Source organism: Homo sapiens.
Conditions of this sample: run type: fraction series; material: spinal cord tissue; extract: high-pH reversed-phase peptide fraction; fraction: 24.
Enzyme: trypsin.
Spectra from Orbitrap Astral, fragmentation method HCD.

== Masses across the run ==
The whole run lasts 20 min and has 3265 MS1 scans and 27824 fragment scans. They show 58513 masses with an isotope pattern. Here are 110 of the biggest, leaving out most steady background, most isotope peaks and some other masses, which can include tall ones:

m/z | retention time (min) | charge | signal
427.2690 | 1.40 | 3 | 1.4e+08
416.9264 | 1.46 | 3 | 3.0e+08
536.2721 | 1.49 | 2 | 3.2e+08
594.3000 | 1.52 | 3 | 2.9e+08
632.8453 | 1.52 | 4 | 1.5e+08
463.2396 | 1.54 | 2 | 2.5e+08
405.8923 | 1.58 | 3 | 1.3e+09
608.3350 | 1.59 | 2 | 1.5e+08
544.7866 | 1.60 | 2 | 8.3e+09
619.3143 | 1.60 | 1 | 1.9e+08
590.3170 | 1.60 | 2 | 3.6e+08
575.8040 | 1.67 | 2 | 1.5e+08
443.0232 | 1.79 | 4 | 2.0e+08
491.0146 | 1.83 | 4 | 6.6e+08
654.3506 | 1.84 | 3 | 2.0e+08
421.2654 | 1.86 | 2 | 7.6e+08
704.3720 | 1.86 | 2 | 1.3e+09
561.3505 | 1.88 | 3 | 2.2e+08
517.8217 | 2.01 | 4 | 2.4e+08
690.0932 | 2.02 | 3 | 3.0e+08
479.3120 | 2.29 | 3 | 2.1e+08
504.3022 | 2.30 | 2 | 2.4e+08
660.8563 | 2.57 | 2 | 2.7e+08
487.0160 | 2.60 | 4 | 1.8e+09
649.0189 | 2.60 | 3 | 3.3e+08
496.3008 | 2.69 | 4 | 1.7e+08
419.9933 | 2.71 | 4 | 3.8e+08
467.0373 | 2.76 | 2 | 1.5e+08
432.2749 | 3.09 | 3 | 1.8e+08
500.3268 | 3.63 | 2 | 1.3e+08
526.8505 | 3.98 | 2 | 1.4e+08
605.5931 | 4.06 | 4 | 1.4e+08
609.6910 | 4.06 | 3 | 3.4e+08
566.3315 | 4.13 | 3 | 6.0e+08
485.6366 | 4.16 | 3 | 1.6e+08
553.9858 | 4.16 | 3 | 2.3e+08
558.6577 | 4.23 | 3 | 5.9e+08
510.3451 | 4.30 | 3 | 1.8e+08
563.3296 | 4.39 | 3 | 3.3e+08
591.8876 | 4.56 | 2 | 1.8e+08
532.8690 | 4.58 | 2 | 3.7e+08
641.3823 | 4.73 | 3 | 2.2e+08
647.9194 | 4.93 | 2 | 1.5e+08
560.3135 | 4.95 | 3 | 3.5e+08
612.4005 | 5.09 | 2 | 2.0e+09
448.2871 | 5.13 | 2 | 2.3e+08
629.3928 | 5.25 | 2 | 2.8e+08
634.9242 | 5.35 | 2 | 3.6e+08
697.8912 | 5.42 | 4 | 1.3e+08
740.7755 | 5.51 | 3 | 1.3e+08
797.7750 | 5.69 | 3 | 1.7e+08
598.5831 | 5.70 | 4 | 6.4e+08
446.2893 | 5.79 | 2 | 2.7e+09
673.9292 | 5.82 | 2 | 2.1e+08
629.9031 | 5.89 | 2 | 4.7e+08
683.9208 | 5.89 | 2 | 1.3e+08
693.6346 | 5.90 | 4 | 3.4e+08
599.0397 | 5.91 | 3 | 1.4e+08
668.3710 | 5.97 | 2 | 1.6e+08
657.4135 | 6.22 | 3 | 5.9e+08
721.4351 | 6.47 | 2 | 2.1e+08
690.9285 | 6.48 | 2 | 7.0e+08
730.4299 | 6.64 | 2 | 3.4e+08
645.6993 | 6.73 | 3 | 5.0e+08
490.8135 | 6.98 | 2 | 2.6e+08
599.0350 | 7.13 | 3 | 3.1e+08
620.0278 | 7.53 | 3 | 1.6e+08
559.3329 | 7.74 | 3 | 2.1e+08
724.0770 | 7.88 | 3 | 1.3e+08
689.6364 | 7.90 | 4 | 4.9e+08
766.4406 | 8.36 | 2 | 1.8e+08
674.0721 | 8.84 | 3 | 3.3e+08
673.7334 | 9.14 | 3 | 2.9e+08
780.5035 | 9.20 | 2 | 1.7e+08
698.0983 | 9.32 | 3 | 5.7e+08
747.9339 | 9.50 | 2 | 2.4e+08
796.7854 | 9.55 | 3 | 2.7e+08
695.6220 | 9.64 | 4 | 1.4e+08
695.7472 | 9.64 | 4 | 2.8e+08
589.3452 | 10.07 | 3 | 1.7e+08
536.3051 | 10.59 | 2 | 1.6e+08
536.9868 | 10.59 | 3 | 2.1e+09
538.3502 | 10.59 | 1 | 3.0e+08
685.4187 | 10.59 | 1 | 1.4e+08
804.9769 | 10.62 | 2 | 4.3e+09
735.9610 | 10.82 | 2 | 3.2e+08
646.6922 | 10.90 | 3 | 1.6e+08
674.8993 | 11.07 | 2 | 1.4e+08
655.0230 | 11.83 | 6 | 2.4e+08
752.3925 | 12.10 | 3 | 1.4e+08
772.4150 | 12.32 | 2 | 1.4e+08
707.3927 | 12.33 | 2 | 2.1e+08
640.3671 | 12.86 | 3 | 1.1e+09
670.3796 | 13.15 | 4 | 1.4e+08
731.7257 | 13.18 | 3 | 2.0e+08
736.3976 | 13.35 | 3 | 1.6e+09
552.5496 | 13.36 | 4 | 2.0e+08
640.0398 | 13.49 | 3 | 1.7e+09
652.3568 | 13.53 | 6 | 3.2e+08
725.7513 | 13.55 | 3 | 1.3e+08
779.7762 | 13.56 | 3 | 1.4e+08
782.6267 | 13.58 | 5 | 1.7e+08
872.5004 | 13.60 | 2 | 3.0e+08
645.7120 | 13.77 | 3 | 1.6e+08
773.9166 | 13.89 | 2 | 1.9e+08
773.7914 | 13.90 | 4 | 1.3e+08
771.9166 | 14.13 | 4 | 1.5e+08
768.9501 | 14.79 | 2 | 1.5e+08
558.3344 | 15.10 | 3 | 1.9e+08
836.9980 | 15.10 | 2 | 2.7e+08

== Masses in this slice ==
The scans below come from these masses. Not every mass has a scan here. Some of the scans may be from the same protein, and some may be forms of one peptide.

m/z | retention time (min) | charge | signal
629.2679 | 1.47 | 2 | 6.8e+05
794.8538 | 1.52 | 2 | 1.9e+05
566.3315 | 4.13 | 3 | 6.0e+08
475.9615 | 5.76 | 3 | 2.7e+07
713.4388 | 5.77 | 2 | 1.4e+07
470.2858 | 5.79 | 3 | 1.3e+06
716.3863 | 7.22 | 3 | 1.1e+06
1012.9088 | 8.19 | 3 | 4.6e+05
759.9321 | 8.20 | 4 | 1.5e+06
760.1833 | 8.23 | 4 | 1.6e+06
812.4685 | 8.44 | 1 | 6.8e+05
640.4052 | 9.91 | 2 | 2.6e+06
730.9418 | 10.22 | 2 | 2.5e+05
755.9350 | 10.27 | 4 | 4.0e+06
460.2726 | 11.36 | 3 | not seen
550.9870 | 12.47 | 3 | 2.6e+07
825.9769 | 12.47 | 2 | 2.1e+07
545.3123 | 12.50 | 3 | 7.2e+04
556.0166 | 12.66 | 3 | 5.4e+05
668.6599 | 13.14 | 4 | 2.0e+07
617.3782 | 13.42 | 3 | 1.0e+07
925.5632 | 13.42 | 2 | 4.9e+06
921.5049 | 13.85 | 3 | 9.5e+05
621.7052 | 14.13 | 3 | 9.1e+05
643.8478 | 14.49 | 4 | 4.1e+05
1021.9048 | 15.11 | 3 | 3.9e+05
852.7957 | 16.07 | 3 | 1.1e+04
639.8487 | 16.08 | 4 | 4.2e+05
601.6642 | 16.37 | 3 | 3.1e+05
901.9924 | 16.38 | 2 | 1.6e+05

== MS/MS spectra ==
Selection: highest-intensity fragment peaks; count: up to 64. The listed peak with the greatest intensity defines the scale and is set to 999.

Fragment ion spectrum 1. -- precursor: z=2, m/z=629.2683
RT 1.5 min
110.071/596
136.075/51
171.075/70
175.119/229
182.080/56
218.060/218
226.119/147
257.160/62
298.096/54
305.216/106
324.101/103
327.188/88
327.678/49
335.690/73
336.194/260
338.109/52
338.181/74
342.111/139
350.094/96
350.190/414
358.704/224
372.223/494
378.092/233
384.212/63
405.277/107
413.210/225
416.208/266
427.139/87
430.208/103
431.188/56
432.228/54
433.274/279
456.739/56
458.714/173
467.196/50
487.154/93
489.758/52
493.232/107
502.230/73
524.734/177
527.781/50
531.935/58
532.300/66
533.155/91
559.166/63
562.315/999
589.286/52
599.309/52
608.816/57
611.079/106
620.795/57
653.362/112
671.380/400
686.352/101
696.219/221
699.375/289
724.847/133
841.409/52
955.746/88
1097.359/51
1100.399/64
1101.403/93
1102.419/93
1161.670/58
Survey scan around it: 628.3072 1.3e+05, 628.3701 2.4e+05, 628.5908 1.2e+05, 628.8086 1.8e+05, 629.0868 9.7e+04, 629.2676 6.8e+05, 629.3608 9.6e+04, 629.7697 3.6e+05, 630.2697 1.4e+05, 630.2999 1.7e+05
Best hit: [TMTpro]-QEHC[Carbamidomethyl]GC[Carbamidomethyl]Y (confidence 98%)
Explained peaks:
- 182.080: y1
- 342.111: y2
- 559.166: y4
- 696.219: y5
- 433.274: b1
- 562.315: b2
- 699.375: b3
- 430.208: b4^2
- 458.714: b5^2
- 324.101: y2-H2O
- 841.409: b4-H2O
- 405.277: a1
- 671.380: a3
- 378.092: internal C[Carbamidomethyl]GC[Carbamidomethyl]
- 427.139: internal EHC[Carbamidomethyl]
- 110.071: H immonium
- 136.075: Y immonium
- 305.216: whole tag

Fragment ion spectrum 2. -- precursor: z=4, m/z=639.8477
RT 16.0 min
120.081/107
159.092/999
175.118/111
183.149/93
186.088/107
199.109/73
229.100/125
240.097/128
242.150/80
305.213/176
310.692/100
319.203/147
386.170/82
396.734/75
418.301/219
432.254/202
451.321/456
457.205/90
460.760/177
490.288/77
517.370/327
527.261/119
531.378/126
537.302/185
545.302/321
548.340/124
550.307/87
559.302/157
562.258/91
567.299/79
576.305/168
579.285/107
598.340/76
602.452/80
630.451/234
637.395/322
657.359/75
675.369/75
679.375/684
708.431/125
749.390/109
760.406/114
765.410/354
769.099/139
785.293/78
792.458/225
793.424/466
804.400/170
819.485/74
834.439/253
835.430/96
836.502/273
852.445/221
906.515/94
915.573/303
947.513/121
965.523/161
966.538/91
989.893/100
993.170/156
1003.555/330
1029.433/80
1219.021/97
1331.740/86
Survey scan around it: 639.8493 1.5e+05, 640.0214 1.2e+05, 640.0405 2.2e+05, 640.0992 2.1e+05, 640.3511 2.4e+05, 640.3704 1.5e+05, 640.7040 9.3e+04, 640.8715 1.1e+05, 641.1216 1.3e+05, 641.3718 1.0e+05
Best hit: [TMTpro]-TMLDSLWAAGQELQAWK[TMTpro] (confidence 99%)
Explained peaks:
- 451.321: y1
- 637.395: y2
- 319.203: y2^2
- 708.431: y3
- 836.502: y4
- 537.302: b2
- 765.410: b4
- 852.445: b5
- 965.523: b6
- 310.692: y2-NH3^2
- 834.439: b5-H2O
- 947.513: b6-H2O
- 386.170: internal AGQE
- 159.092: W immonium
- 305.213: whole tag
Probably co-isolated: [TMTpro]-LVINGNPITIFQER, 3+, precursor 640.04. Ions: y1 175.118, b2 517.370, y4 579.285, b3 630.451, y6 793.424, y8 1003.555

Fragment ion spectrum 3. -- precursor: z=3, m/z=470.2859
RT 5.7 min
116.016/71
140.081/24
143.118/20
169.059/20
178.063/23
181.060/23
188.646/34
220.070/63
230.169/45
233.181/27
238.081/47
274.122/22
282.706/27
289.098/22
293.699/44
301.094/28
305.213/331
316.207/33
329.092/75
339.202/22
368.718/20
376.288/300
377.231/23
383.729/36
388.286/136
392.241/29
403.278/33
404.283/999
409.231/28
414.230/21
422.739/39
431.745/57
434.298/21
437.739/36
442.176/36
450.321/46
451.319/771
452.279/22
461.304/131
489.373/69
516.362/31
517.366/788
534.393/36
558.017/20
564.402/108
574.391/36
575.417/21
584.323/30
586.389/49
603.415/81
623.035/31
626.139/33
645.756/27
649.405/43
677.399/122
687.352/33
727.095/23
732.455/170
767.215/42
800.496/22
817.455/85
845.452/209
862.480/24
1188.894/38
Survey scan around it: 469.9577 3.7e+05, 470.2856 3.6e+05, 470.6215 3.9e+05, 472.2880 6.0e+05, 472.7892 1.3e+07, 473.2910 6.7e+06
Best hit: [TMTpro]-VLC[Carbamidomethyl]Q[Ammonia-loss]GLK[TMTpro] (confidence 60%)
Explained peaks:
- 451.319: y1
- 564.402: y2
- 282.706: y2^2
- 732.455: y4
- 404.283: b1
- 517.366: b2
- 677.399: b3
- 845.452: b5
- 434.298: y1-NH3
- 603.415: y3-H2O
- 376.288: a1
- 489.373: a2
- 649.405: a3
- 817.455: a5
- 169.059: internal Q[Ammonia-loss]G
- 274.122: internal LC[Carbamidomethyl]
- 329.092: internal C[Carbamidomethyl]Q[Ammonia-loss]G
- 442.176: internal LC[Carbamidomethyl]Q[Ammonia-loss]G
- 305.213: whole tag

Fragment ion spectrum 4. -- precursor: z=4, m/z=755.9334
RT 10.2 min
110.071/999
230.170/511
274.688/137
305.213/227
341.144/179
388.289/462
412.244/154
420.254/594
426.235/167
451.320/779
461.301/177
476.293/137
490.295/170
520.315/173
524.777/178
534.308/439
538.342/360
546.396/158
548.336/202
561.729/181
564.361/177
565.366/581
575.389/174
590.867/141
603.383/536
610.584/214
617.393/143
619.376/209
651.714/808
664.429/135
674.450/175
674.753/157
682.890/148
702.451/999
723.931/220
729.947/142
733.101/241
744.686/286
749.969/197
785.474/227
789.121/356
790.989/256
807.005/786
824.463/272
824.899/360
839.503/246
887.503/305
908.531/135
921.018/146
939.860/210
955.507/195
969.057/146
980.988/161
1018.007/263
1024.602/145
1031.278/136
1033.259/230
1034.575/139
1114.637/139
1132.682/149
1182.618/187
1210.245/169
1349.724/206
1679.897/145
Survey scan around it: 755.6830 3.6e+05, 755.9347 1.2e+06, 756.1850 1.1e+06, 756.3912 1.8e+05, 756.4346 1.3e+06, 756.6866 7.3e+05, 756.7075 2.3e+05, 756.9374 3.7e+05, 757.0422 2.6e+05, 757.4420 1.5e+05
Best hit: [TMTpro]-QGIVHLDLK[TMTpro]PENIMC[Carbamidomethyl]VNK[TMTpro] (confidence 99%)
Explained peaks:
- 451.320: y1
- 565.366: y2
- 664.429: y3
- 824.463: y4
- 955.507: y5
- 1182.618: y7
- 921.018: y10^2
- 490.295: b2
- 603.383: b3
- 702.451: b4
- 839.503: b5
- 420.254: b5^2
- 534.308: b7^2
- 807.005: b9^2
- 538.342: b9^3
- 651.714: b12^3
- 733.101: b14^3
- 548.336: y2-NH3
- 969.057: y11-NH3^2
- 1024.602: b13-H2O^2
- 575.389: a3
- 674.450: a4
- 341.144: internal PEN
- 546.396: internal LK[TMTpro]
- 110.071: H immonium
- 305.213: whole tag

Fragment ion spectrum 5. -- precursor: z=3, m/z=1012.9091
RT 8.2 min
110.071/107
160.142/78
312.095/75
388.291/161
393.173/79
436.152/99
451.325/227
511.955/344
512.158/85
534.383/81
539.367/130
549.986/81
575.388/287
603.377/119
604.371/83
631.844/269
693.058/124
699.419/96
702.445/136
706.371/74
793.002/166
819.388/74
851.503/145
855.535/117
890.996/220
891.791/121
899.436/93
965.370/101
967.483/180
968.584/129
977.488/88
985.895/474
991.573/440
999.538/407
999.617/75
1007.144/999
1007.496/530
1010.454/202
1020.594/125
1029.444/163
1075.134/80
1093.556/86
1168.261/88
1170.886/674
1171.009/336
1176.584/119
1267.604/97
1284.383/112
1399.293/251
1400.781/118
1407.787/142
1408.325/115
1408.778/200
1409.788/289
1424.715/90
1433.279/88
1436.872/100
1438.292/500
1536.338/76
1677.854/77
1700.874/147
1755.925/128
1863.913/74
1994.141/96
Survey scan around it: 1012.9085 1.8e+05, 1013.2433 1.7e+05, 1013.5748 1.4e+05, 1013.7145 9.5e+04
Best hit: [TMTpro]-QGIVHLDLK[TMTpro]PENIM[Oxidation]C[Carbamidomethyl]VNK[TMTpro] (confidence 90%)
Explained peaks:
- 1424.715: y9
- 603.377: b3
- 702.445: b4
- 855.535: b10^2
- 991.573: p-CH4SO^3
- 110.071: H immonium

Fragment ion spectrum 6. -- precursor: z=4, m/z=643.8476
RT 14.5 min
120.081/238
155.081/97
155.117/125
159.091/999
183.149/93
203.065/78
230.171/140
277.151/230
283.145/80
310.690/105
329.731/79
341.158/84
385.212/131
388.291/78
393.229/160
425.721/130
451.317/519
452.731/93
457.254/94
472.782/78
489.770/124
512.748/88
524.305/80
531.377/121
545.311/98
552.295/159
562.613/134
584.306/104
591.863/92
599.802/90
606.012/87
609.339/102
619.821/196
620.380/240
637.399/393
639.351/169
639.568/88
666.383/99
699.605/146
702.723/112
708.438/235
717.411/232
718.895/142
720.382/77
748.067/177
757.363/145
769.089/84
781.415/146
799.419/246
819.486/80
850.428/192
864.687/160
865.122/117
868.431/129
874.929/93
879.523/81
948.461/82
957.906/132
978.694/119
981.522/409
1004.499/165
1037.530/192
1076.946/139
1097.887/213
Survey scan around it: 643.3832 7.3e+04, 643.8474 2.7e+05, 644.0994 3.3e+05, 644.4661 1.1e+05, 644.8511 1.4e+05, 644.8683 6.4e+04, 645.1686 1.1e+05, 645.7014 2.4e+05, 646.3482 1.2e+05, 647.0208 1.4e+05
Against scan 2, this peptide measures about 16.00 Da heavier. Recurring here: scan 2's y1, y2 and y3. Shifted by that mass: scan 2's b4 to 781.415, b5 to 868.431, b6 to 981.522.
Best hit: [TMTpro]-TM[Oxidation]LDSLWAAGQELQAWK[TMTpro] (confidence 90%)
Explained peaks:
- 451.317: y1
- 637.399: y2
- 708.438: y3
- 666.383: b3
- 781.415: b4
- 868.431: b5
- 981.522: b6
- 620.380: y2-NH3
- 310.690: y2-NH3^2
- 717.411: b4-CH4SO
- 850.428: b5-H2O
- 639.351: p-H2O^4
- 159.091: W immonium

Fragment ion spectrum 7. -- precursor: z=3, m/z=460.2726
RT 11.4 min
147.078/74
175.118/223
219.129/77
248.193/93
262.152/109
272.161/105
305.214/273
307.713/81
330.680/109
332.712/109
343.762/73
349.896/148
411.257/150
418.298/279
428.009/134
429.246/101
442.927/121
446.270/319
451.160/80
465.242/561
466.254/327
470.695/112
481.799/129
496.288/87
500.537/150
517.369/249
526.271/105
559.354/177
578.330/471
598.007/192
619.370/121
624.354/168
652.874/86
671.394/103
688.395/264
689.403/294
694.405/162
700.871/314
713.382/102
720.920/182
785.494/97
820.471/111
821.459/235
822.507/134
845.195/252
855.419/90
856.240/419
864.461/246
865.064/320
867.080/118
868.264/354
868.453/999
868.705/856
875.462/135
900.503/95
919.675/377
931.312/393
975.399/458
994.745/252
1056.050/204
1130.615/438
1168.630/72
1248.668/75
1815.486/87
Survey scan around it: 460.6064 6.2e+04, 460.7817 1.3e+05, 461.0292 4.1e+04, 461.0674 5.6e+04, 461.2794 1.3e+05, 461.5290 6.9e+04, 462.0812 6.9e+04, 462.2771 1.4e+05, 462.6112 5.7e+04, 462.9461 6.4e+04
Best hit: [TMTpro]-C[Carbamidomethyl]LIEILASR (confidence 99%)
Explained peaks:
- 175.118: y1
- 262.152: y2
- 446.270: y4
- 559.354: y5
- 688.395: y6
- 465.242: b1
- 578.330: b2
- 429.246: y4-NH3
- 305.214: whole tag

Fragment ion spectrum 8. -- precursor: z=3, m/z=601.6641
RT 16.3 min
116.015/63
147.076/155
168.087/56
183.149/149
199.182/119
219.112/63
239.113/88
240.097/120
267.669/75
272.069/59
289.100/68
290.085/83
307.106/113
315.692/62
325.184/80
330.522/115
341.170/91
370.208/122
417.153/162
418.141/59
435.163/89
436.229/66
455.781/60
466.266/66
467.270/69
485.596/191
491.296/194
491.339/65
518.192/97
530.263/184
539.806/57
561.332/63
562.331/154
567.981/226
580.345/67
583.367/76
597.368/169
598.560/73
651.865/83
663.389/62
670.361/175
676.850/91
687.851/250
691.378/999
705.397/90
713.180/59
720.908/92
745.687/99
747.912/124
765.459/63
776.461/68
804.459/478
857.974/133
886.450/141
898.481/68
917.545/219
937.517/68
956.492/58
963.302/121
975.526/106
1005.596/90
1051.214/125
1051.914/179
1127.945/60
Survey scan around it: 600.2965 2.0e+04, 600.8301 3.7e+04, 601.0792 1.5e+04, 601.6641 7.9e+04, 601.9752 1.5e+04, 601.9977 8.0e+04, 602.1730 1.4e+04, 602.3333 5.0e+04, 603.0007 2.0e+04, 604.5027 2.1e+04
Best hit: [TMTpro]-WAELLPLLQQC[Carbamidomethyl]Q (confidence 99%)
Explained peaks:
- 147.076: y1
- 307.106: y2
- 435.163: y3
- 886.450: y7
- 491.296: b1
- 562.331: b2
- 691.378: b3
- 804.459: b4
- 917.545: b5
- 290.085: y2-NH3
- 417.153: y3-H2O
- 418.141: y3-NH3
- 663.389: a3
- 776.461: a4
- 370.208: internal LQQ
- 580.345: internal PLLQQ

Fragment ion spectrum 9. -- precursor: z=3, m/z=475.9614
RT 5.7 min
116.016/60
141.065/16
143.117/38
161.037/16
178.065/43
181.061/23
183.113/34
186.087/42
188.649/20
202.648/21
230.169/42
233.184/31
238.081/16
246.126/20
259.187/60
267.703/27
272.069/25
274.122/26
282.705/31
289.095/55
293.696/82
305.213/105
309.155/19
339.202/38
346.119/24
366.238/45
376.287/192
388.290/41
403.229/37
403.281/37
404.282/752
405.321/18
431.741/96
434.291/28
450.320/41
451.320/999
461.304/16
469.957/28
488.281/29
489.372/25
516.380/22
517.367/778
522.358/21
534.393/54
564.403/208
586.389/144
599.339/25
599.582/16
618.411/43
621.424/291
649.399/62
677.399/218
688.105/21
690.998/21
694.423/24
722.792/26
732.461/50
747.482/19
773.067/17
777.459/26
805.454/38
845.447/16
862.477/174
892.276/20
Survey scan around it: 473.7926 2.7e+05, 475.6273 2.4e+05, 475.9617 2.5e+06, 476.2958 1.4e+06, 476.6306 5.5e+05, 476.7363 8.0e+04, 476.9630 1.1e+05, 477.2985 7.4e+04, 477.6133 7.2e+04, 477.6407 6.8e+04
Best hit: [TMTpro]-VLC[Carbamidomethyl]QGLK[TMTpro] (confidence 99%)
Explained peaks:
- 451.320: y1
- 564.403: y2
- 282.705: y2^2
- 621.424: y3
- 404.282: b1
- 517.367: b2
- 677.399: b3
- 805.454: b4
- 862.477: b5
- 434.291: y1-NH3
- 732.461: y4-NH3
- 845.447: b5-NH3
- 376.287: a1
- 489.372: a2
- 649.399: a3
- 777.459: a4
- 469.957: p-H2O^3
- 186.087: internal QG
- 246.126: internal LC[Carbamidomethyl]-CO
- 274.122: internal LC[Carbamidomethyl]
- 289.095: internal C[Carbamidomethyl]Q
- 346.119: internal C[Carbamidomethyl]QG
- 305.213: whole tag

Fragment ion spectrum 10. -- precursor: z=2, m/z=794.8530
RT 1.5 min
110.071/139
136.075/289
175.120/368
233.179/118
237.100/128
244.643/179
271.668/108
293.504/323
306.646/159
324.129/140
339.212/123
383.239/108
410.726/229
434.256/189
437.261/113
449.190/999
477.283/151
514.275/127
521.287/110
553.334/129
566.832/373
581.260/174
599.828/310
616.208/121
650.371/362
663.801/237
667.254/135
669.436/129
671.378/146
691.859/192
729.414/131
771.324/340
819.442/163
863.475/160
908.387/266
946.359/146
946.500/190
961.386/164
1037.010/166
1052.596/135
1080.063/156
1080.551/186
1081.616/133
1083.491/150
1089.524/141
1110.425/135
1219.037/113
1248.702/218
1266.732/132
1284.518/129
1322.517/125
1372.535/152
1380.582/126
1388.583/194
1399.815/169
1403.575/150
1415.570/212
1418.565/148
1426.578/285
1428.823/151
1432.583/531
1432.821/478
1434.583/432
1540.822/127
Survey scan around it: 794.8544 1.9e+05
Best hit: [TMTpro]-ESC[Carbamidomethyl]GVTSDNC[Carbamidomethyl]R (confidence 60%)
Explained peaks:
- 175.120: y1
- 449.190: y3
- 908.387: y8
- 434.256: b1
- 521.287: b2

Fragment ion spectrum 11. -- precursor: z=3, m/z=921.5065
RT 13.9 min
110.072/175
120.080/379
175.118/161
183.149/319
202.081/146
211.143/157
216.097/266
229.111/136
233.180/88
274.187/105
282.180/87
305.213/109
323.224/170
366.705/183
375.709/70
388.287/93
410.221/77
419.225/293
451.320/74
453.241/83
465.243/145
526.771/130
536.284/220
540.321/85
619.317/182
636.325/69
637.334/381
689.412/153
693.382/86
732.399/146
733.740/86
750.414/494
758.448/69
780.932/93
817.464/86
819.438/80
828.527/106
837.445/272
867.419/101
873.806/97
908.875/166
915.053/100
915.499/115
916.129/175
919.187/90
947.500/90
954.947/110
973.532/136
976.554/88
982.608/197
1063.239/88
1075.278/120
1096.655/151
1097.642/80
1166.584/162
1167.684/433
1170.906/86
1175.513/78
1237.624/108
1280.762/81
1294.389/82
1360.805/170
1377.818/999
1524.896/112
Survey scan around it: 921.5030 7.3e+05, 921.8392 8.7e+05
Best hit: [TMTpro]-C[Carbamidomethyl]ATLSQSGGAFPIANGPNLTLLVR picked at isotope +1 (confidence 99%)
Explained peaks:
- 175.118: y1
- 274.187: y2
- 828.527: y7
- 982.608: y9
- 1096.655: y10
- 1167.684: y11
- 1280.762: y12
- 1377.818: y13
- 689.412: y13^2
- 1524.896: y14
- 465.243: b1
- 536.284: b2
- 637.334: b3
- 750.414: b4
- 837.445: b5
- 1166.584: b9
- 1237.624: b10
- 540.321: y10-NH3^2
- 1360.805: y13-NH3
- 619.317: b3-H2O
- 732.399: b4-H2O
- 819.438: b5-H2O
- 947.500: b6-H2O
- 915.499: p-NH3^3
- 183.149: internal PI-CO
- 202.081: internal SGG
- 211.143: internal PI
- 216.097: internal SQ
- 282.180: internal PIA
- 120.080: F immonium
- 305.213: whole tag

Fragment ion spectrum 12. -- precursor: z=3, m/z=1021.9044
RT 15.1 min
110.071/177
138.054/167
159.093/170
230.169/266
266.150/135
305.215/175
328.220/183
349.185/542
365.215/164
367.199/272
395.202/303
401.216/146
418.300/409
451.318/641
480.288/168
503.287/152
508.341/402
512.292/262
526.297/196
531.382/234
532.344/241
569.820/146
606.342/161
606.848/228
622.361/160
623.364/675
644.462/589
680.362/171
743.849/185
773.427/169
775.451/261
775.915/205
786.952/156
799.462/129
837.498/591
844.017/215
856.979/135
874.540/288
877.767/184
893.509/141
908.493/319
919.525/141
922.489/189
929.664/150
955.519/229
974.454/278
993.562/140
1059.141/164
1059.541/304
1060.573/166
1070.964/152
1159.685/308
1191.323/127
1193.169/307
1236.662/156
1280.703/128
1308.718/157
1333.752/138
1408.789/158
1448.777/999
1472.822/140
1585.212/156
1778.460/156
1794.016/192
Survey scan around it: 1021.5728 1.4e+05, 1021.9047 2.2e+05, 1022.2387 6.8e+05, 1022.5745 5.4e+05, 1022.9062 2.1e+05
Best hit: [TMTpro]-LLLQC[Carbamidomethyl]QVSSDPPATIIWTLN[Deamidated]GK[TMTpro] (confidence 99%)
Explained peaks:
- 451.318: y1
- 508.341: y2
- 623.364: y3
- 837.498: y5
- 512.292: y6^2
- 418.300: b1
- 531.382: b2
- 644.462: b3
- 1159.685: b7
- 1333.752: b9
- 1448.777: b10
- 606.342: y3-NH3
- 503.287: y6-H2O^2
- 799.462: y12-H2O^2
- 856.979: y13-H2O^2
- 993.562: y16-H2O^2
- 266.150: internal PPA
- 328.220: internal TII
- 367.199: internal PPAT
- 401.216: internal IWT
- 159.093: W immonium
- 305.215: whole tag

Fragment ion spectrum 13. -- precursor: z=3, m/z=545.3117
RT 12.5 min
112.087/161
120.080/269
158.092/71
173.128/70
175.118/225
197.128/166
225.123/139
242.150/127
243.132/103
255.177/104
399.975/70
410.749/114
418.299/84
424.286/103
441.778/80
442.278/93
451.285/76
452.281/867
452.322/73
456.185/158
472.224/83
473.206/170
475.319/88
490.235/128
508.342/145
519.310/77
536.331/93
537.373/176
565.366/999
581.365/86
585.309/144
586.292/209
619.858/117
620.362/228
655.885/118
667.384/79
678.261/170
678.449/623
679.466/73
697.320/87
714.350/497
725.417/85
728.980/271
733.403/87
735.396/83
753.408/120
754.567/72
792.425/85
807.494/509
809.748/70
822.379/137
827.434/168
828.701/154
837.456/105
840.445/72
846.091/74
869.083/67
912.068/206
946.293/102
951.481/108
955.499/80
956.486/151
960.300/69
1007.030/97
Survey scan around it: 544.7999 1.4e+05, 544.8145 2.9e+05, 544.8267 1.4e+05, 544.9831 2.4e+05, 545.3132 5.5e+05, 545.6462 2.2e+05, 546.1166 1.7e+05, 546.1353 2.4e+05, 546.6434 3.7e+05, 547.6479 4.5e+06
Best hit: [TMTpro]-FLLELQISN[Ammonia-loss]NR (confidence 35%); alternatively [TMTpro]-FLLELQISNN[Ammonia-loss]R (confidence 30%); alternatively [TMTpro]-FLLELQ[Ammonia-loss]ISNNR (confidence 5%)
These differ only in where the modification sits.
Explained peaks, taking the likeliest candidate:
- 175.118: y1
- 473.206: y4
- 586.292: y5
- 714.350: y6
- 827.434: y7
- 452.281: b1
- 565.366: b2
- 678.449: b3
- 807.494: b4
- 158.092: y1-NH3
- 456.185: y4-NH3
- 697.320: y6-NH3
- 424.286: a1
- 537.373: a2
- 225.123: internal LE-H2O
- 242.150: internal LQ
- 243.132: internal LE
- 112.087: R-NH3 immonium
- 120.080: F immonium

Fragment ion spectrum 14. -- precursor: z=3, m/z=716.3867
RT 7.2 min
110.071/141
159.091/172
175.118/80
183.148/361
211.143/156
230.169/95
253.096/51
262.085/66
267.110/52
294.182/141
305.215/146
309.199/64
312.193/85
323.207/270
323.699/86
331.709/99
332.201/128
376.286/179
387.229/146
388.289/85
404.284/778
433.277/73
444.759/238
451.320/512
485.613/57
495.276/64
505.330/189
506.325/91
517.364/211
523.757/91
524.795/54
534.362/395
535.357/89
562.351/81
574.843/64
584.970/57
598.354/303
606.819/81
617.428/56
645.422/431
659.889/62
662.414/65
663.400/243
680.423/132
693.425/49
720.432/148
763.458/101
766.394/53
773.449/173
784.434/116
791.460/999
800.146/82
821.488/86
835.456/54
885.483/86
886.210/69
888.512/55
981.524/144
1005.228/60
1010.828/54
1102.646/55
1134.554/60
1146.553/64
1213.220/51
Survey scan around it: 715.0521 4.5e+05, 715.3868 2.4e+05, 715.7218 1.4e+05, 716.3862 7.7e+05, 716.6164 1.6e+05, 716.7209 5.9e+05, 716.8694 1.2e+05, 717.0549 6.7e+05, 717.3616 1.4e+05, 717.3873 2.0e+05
Best hit: [TMTpro]-VTGTQPITC[Carbamidomethyl]TWM[Oxidation]K[TMTpro] (confidence 99%)
Explained peaks:
- 451.320: y1
- 598.354: y2
- 784.434: y3
- 885.483: y4
- 1146.553: y6
- 404.284: b1
- 505.330: b2
- 562.351: b3
- 663.400: b4
- 791.460: b5
- 888.512: b6
- 1102.646: b8
- 720.432: y3-CH4SO
- 821.488: y4-CH4SO
- 773.449: b5-H2O
- 376.286: a1
- 534.362: a3
- 183.148: internal PI-CO
- 211.143: internal PI
- 262.085: internal TC[Carbamidomethyl]
- 294.182: internal PIT-H2O
- 312.193: internal PIT
- 159.091: W immonium
- 305.215: whole tag

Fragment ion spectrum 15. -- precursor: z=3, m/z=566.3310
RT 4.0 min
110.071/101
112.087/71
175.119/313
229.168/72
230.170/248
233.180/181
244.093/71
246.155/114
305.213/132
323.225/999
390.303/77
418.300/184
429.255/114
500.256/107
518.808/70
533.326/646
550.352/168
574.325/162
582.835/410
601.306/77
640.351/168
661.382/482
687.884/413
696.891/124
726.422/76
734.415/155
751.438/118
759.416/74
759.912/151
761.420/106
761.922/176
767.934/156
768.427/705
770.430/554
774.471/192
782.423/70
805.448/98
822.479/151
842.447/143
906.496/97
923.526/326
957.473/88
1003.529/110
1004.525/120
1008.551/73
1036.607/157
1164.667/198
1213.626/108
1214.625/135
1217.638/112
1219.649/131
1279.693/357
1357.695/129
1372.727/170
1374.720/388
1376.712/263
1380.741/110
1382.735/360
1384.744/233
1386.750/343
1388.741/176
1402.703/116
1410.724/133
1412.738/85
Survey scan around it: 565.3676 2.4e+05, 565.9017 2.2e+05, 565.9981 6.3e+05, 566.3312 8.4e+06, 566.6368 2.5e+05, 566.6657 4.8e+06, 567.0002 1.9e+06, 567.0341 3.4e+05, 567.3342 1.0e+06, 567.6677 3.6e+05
Best hit: [TMTpro]-IDQLQGTWK[TMTpro] (confidence 75%)
Explained peaks:
- 923.526: y5
- 1036.607: y6
- 518.808: y6^2
- 1164.667: y7
- 582.835: y7^2
- 1279.693: y8
- 640.351: y8^2
- 418.300: b1
- 533.326: b2
- 661.382: b3
- 774.471: b4
- 906.496: y5-NH3
- 574.325: y7-NH3^2
- 390.303: a1
- 305.213: whole tag

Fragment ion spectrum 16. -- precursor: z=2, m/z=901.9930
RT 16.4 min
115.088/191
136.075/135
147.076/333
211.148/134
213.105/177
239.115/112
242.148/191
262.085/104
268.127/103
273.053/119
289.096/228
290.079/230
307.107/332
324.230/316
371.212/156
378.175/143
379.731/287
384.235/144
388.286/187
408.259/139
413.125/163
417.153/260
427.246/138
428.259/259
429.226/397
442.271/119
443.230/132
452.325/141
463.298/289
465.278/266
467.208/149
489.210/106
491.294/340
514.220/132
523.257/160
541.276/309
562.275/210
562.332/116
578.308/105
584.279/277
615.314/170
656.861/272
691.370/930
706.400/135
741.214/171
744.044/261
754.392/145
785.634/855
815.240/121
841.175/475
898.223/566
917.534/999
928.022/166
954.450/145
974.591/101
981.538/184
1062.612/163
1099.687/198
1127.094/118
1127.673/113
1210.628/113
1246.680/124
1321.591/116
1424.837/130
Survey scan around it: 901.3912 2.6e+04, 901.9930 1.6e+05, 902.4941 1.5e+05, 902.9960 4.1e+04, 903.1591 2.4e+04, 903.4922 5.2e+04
Same neutral mass as scan 8, in a different charge state and at about the same time. The peaks in common include scan 8's b1, b2, b3, b5, y1 and y2.
Best hit: [TMTpro]-WAELLPLLQQC[Carbamidomethyl]Q (confidence 99%)
Explained peaks:
- 147.076: y1
- 307.107: y2
- 491.294: b1
- 562.332: b2
- 691.370: b3
- 917.534: b5
- 1127.673: b7
- 289.096: y2-H2O
- 290.079: y2-NH3
- 417.153: y3-H2O
- 463.298: a1
- 1099.687: a7
- 324.230: internal LLP

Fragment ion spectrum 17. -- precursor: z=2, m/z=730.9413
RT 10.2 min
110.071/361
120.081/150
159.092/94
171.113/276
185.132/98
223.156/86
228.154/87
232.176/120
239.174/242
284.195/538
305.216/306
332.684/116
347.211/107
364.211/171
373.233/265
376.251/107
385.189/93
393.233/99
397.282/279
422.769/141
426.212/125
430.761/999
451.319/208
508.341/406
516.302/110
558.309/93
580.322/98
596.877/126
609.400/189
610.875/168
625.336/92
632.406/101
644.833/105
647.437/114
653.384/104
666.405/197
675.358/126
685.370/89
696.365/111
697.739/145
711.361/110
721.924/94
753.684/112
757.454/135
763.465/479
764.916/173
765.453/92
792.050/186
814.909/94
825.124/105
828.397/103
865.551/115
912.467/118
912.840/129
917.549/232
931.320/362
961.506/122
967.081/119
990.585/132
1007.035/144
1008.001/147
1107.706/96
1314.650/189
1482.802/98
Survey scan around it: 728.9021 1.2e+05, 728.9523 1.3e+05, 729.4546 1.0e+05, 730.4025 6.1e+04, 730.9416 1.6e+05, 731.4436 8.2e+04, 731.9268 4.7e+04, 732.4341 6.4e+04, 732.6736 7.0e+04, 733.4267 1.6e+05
Best hit: GILLFGPPGTGK[TMTpro] (confidence 99%)
Explained peaks:
- 451.319: y1
- 508.341: y2
- 609.400: y3
- 666.405: y4
- 763.465: y5
- 430.761: y6^2
- 917.549: y7
- 171.113: b2
- 284.195: b3
- 397.282: b4
- 721.924: p-H2O^2
- 120.081: F immonium
- 305.216: whole tag

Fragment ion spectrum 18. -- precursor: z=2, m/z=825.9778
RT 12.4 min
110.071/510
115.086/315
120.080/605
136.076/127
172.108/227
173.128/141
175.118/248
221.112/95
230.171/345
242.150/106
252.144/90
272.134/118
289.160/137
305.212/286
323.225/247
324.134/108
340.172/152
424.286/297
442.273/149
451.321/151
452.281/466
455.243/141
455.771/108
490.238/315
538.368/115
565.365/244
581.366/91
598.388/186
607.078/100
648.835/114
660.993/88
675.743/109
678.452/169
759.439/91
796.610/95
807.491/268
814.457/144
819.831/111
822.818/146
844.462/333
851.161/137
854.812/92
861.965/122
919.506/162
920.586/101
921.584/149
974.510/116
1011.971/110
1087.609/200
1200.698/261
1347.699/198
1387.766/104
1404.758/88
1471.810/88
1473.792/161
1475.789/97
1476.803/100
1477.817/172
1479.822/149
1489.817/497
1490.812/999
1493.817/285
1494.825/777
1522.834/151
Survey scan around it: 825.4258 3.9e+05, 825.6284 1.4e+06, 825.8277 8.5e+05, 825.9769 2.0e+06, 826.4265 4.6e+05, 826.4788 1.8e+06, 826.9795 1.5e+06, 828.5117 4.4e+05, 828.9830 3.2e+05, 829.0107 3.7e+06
Best hit: [TMTpro]-FLLELQISNNR (confidence 99%)
Explained peaks:
- 175.118: y1
- 289.160: y2
- 490.238: y4
- 844.462: y7
- 452.281: b1
- 565.365: b2
- 678.452: b3
- 807.491: b4
- 920.586: b5
- 272.134: y2-NH3
- 424.286: a1
- 120.080: F immonium
- 305.212: whole tag

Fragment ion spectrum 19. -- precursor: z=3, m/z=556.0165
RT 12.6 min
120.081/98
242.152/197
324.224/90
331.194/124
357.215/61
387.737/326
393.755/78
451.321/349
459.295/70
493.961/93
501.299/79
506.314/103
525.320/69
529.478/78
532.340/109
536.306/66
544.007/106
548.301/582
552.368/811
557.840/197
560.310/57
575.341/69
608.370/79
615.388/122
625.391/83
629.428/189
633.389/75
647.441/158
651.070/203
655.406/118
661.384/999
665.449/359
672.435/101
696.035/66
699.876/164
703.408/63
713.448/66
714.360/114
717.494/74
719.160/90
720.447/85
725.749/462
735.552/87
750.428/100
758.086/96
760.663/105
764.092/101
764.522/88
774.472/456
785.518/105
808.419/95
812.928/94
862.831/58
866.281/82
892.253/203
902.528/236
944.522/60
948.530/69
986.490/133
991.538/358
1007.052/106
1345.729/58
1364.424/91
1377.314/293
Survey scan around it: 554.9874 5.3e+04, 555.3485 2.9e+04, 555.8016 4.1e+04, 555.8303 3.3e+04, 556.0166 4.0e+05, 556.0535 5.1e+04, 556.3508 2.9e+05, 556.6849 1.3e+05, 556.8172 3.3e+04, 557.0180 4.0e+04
Best hit: [TMTpro]-GADLLQVLTK[TMTpro] (confidence 99%)
Explained peaks:
- 451.321: y1
- 552.368: y2
- 665.449: y3
- 764.522: y4
- 548.301: b3
- 661.384: b4
- 774.472: b5
- 902.528: b6
- 647.441: y3-H2O
- 324.224: y3-H2O^2
- 633.389: a4

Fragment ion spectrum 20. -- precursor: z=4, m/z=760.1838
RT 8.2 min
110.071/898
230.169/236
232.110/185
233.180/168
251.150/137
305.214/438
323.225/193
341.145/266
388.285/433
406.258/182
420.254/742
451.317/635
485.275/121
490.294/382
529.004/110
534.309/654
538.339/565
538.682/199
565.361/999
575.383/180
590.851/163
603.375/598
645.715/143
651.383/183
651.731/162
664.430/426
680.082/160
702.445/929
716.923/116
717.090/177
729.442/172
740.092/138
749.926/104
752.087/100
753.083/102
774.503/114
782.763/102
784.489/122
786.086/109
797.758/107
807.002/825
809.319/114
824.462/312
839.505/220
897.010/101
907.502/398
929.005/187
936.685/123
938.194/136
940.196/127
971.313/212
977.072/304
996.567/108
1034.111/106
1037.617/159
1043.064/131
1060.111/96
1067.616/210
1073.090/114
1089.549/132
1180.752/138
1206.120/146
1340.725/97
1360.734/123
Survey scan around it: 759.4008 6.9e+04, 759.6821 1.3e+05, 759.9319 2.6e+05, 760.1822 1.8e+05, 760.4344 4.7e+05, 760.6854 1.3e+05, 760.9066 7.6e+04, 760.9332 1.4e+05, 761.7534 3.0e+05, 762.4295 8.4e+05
Best hit: [TMTpro]-QGIVHLDLK[TMTpro]PENIM[Oxidation]C[Carbamidomethyl]VNK[TMTpro] picked at isotope +1 (confidence 98%)
Explained peaks:
- 451.317: y1
- 565.361: y2
- 664.430: y3
- 824.462: y4
- 929.005: y10^2
- 1043.064: y12^2
- 490.294: b2
- 603.375: b3
- 702.445: b4
- 839.505: b5
- 420.254: b5^2
- 1067.616: b7
- 534.309: b7^2
- 590.851: b8^2
- 807.002: b9^2
- 538.339: b9^3
- 977.072: b12^2
- 907.502: y5-CH4SO
- 897.010: y10-CH4SO^2
- 575.383: a3
- 251.150: internal HL
- 341.145: internal PEN
- 774.503: internal LDLK[TMTpro]
- 110.071: H immonium
- 305.214: whole tag

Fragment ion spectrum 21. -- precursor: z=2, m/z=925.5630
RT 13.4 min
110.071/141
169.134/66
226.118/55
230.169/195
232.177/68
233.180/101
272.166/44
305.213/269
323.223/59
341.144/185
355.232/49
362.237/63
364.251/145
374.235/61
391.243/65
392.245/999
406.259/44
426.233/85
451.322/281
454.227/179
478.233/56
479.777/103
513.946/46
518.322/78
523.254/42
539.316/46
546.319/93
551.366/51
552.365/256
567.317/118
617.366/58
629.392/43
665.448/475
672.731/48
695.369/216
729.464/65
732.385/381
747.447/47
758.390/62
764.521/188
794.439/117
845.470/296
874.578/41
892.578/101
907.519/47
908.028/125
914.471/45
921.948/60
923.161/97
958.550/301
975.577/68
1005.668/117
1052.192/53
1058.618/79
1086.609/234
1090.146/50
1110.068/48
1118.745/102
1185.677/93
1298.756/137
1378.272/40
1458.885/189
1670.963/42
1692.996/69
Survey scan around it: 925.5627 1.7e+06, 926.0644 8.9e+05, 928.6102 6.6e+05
Against scan 19, the neutral mass is about 184.08 Da heavier. The peaks in common include that scan's y1, y2, y3 and y4. Shifted by that mass: scan 19's b3 to 732.385 (b5 here), b4 to 845.470 (b6 here), b5 to 958.550 (b7 here), b6 to 1086.609 (b8 here).
Best hit: [TMTpro]-SPGADLLQVLTK[TMTpro] (confidence 99%)
Explained peaks:
- 451.322: y1
- 552.365: y2
- 665.448: y3
- 764.521: y4
- 892.578: y5
- 1005.668: y6
- 1118.745: y7
- 1458.885: y11
- 392.245: b1
- 546.319: b3
- 617.366: b4
- 732.385: b5
- 845.470: b6
- 958.550: b7
- 1086.609: b8
- 1185.677: b9
- 1298.756: b10
- 874.578: y5-H2O
- 551.366: y7-NH3^2
- 364.251: a1
- 518.322: a3
- 1058.618: a8
- 226.118: internal PGA
- 341.144: internal PGAD
- 355.232: internal LLQ
- 454.227: internal PGADL
- 305.213: whole tag

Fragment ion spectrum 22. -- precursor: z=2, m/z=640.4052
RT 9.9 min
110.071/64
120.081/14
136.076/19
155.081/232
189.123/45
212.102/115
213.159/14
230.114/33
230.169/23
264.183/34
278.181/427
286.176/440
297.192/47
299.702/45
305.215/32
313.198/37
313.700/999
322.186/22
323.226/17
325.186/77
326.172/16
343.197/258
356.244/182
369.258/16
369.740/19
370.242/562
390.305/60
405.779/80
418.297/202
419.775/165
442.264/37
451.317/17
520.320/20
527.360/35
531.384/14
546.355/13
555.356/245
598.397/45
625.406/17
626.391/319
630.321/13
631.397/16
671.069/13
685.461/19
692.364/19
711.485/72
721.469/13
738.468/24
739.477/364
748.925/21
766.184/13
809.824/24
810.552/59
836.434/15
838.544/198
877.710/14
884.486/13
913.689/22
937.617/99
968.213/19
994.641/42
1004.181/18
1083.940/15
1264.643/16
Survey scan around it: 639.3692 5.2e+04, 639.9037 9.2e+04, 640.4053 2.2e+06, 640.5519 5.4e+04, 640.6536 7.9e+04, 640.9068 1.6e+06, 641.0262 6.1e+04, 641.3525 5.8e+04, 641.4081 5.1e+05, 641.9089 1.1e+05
Best hit: [TMTpro]-LHALVVGPGL (confidence 99%)
Explained peaks:
- 189.123: y2
- 286.176: y3
- 343.197: y4
- 442.264: y5
- 418.297: b1
- 555.356: b2
- 626.391: b3
- 739.477: b4
- 838.544: b5
- 419.775: b5^2
- 937.617: b6
- 994.641: b7
- 546.355: b8^2
- 325.186: y4-H2O
- 721.469: b4-H2O
- 390.305: a1
- 527.360: a2
- 598.397: a3
- 711.485: a4
- 810.552: a5
- 631.397: p-H2O^2
- 155.081: internal GP
- 212.102: internal GPG
- 213.159: internal LV
- 322.186: internal HAL
- 110.071: H immonium
- 305.215: whole tag

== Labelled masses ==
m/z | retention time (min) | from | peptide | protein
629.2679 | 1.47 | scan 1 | [TMTpro]-QEHC[Carbamidomethyl]GC[Carbamidomethyl]Y | MYLK
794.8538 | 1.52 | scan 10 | [TMTpro]-ESC[Carbamidomethyl]GVTSDNC[Carbamidomethyl]R (uncertain) | RNH1, if the peptide is right
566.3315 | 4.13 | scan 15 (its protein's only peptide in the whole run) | [TMTpro]-IDQLQGTWK[TMTpro] (uncertain) | FABP12, if the peptide is right (rests on one peptide)
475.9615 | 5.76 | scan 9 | [TMTpro]-VLC[Carbamidomethyl]QGLK[TMTpro] | RNH1
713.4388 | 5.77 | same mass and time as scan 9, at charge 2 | [TMTpro]-VLC[Carbamidomethyl]QGLK[TMTpro] | RNH1
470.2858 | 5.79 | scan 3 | [TMTpro]-VLC[Carbamidomethyl]Q[Ammonia-loss]GLK[TMTpro] (uncertain) | RNH1, if the peptide is right
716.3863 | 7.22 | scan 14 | [TMTpro]-VTGTQPITC[Carbamidomethyl]TWM[Oxidation]K[TMTpro] | MYLK
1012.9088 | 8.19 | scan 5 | [TMTpro]-QGIVHLDLK[TMTpro]PENIM[Oxidation]C[Carbamidomethyl]VNK[TMTpro] | MYLK
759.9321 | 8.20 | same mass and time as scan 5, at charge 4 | [TMTpro]-QGIVHLDLK[TMTpro]PENIM[Oxidation]C[Carbamidomethyl]VNK[TMTpro] | MYLK
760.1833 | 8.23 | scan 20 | [TMTpro]-QGIVHLDLK[TMTpro]PENIM[Oxidation]C[Carbamidomethyl]VNK[TMTpro] picked at isotope +1 | MYLK
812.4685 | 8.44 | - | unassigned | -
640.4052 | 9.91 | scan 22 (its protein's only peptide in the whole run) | [TMTpro]-LHALVVGPGL | NAXD (rests on one peptide)
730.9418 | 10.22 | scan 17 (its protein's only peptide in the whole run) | GILLFGPPGTGK[TMTpro] | FIGNL1 (or a close relative) (rests on one peptide)
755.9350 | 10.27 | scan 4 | [TMTpro]-QGIVHLDLK[TMTpro]PENIMC[Carbamidomethyl]VNK[TMTpro] | MYLK
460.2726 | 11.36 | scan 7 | [TMTpro]-C[Carbamidomethyl]LIEILASR | ANXA6 (or a close relative)
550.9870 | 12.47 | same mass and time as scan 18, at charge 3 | [TMTpro]-FLLELQISNNR | RNH1
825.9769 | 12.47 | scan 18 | [TMTpro]-FLLELQISNNR | RNH1
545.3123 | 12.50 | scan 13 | [TMTpro]-FLLELQISN[Ammonia-loss]NR (only a guess) | RNH1, if the peptide is right
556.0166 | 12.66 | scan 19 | [TMTpro]-GADLLQVLTK[TMTpro] | TKFC
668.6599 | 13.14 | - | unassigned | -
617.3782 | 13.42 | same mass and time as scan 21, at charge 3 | [TMTpro]-SPGADLLQVLTK[TMTpro] | TKFC
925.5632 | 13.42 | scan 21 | [TMTpro]-SPGADLLQVLTK[TMTpro] | TKFC
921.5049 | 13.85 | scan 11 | [TMTpro]-C[Carbamidomethyl]ATLSQSGGAFPIANGPNLTLLVR picked at isotope +1 | UBE3C
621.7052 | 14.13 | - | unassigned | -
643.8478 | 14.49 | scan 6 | [TMTpro]-TM[Oxidation]LDSLWAAGQELQAWK[TMTpro] | TKFC
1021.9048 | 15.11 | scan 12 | [TMTpro]-LLLQC[Carbamidomethyl]QVSSDPPATIIWTLN[Deamidated]GK[TMTpro] | MYLK
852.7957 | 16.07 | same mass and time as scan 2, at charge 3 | [TMTpro]-TMLDSLWAAGQELQAWK[TMTpro] | TKFC
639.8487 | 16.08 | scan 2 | [TMTpro]-TMLDSLWAAGQELQAWK[TMTpro] | TKFC
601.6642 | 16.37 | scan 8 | [TMTpro]-WAELLPLLQQC[Carbamidomethyl]Q | RNH1
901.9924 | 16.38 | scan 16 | [TMTpro]-WAELLPLLQQC[Carbamidomethyl]Q | RNH1

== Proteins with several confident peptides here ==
- Scans 1, 4, 5, 12, 14 and 20: 4 peptides of Myosin light chain kinase, smooth muscle (MYLK, Q15746). These scans cover residues 1115-1136, 1261-1273, 1302-1308 and 1579-1596 of its 1914 residues.
- Scans 2, 6, 19 and 21: 3 peptides of Triokinase/FMN cyclase (TKFC, Q3LXA3). These scans cover residues 494-522 of its 575 residues.
- Scans 8, 9, 16 and 18: 3 peptides of Ribonuclease inhibitor (RNH1, P13489). These scans cover residues 20-31, 189-195 and 342-352 of its 461 residues. Scans 3, 10 and 13 may belong here too.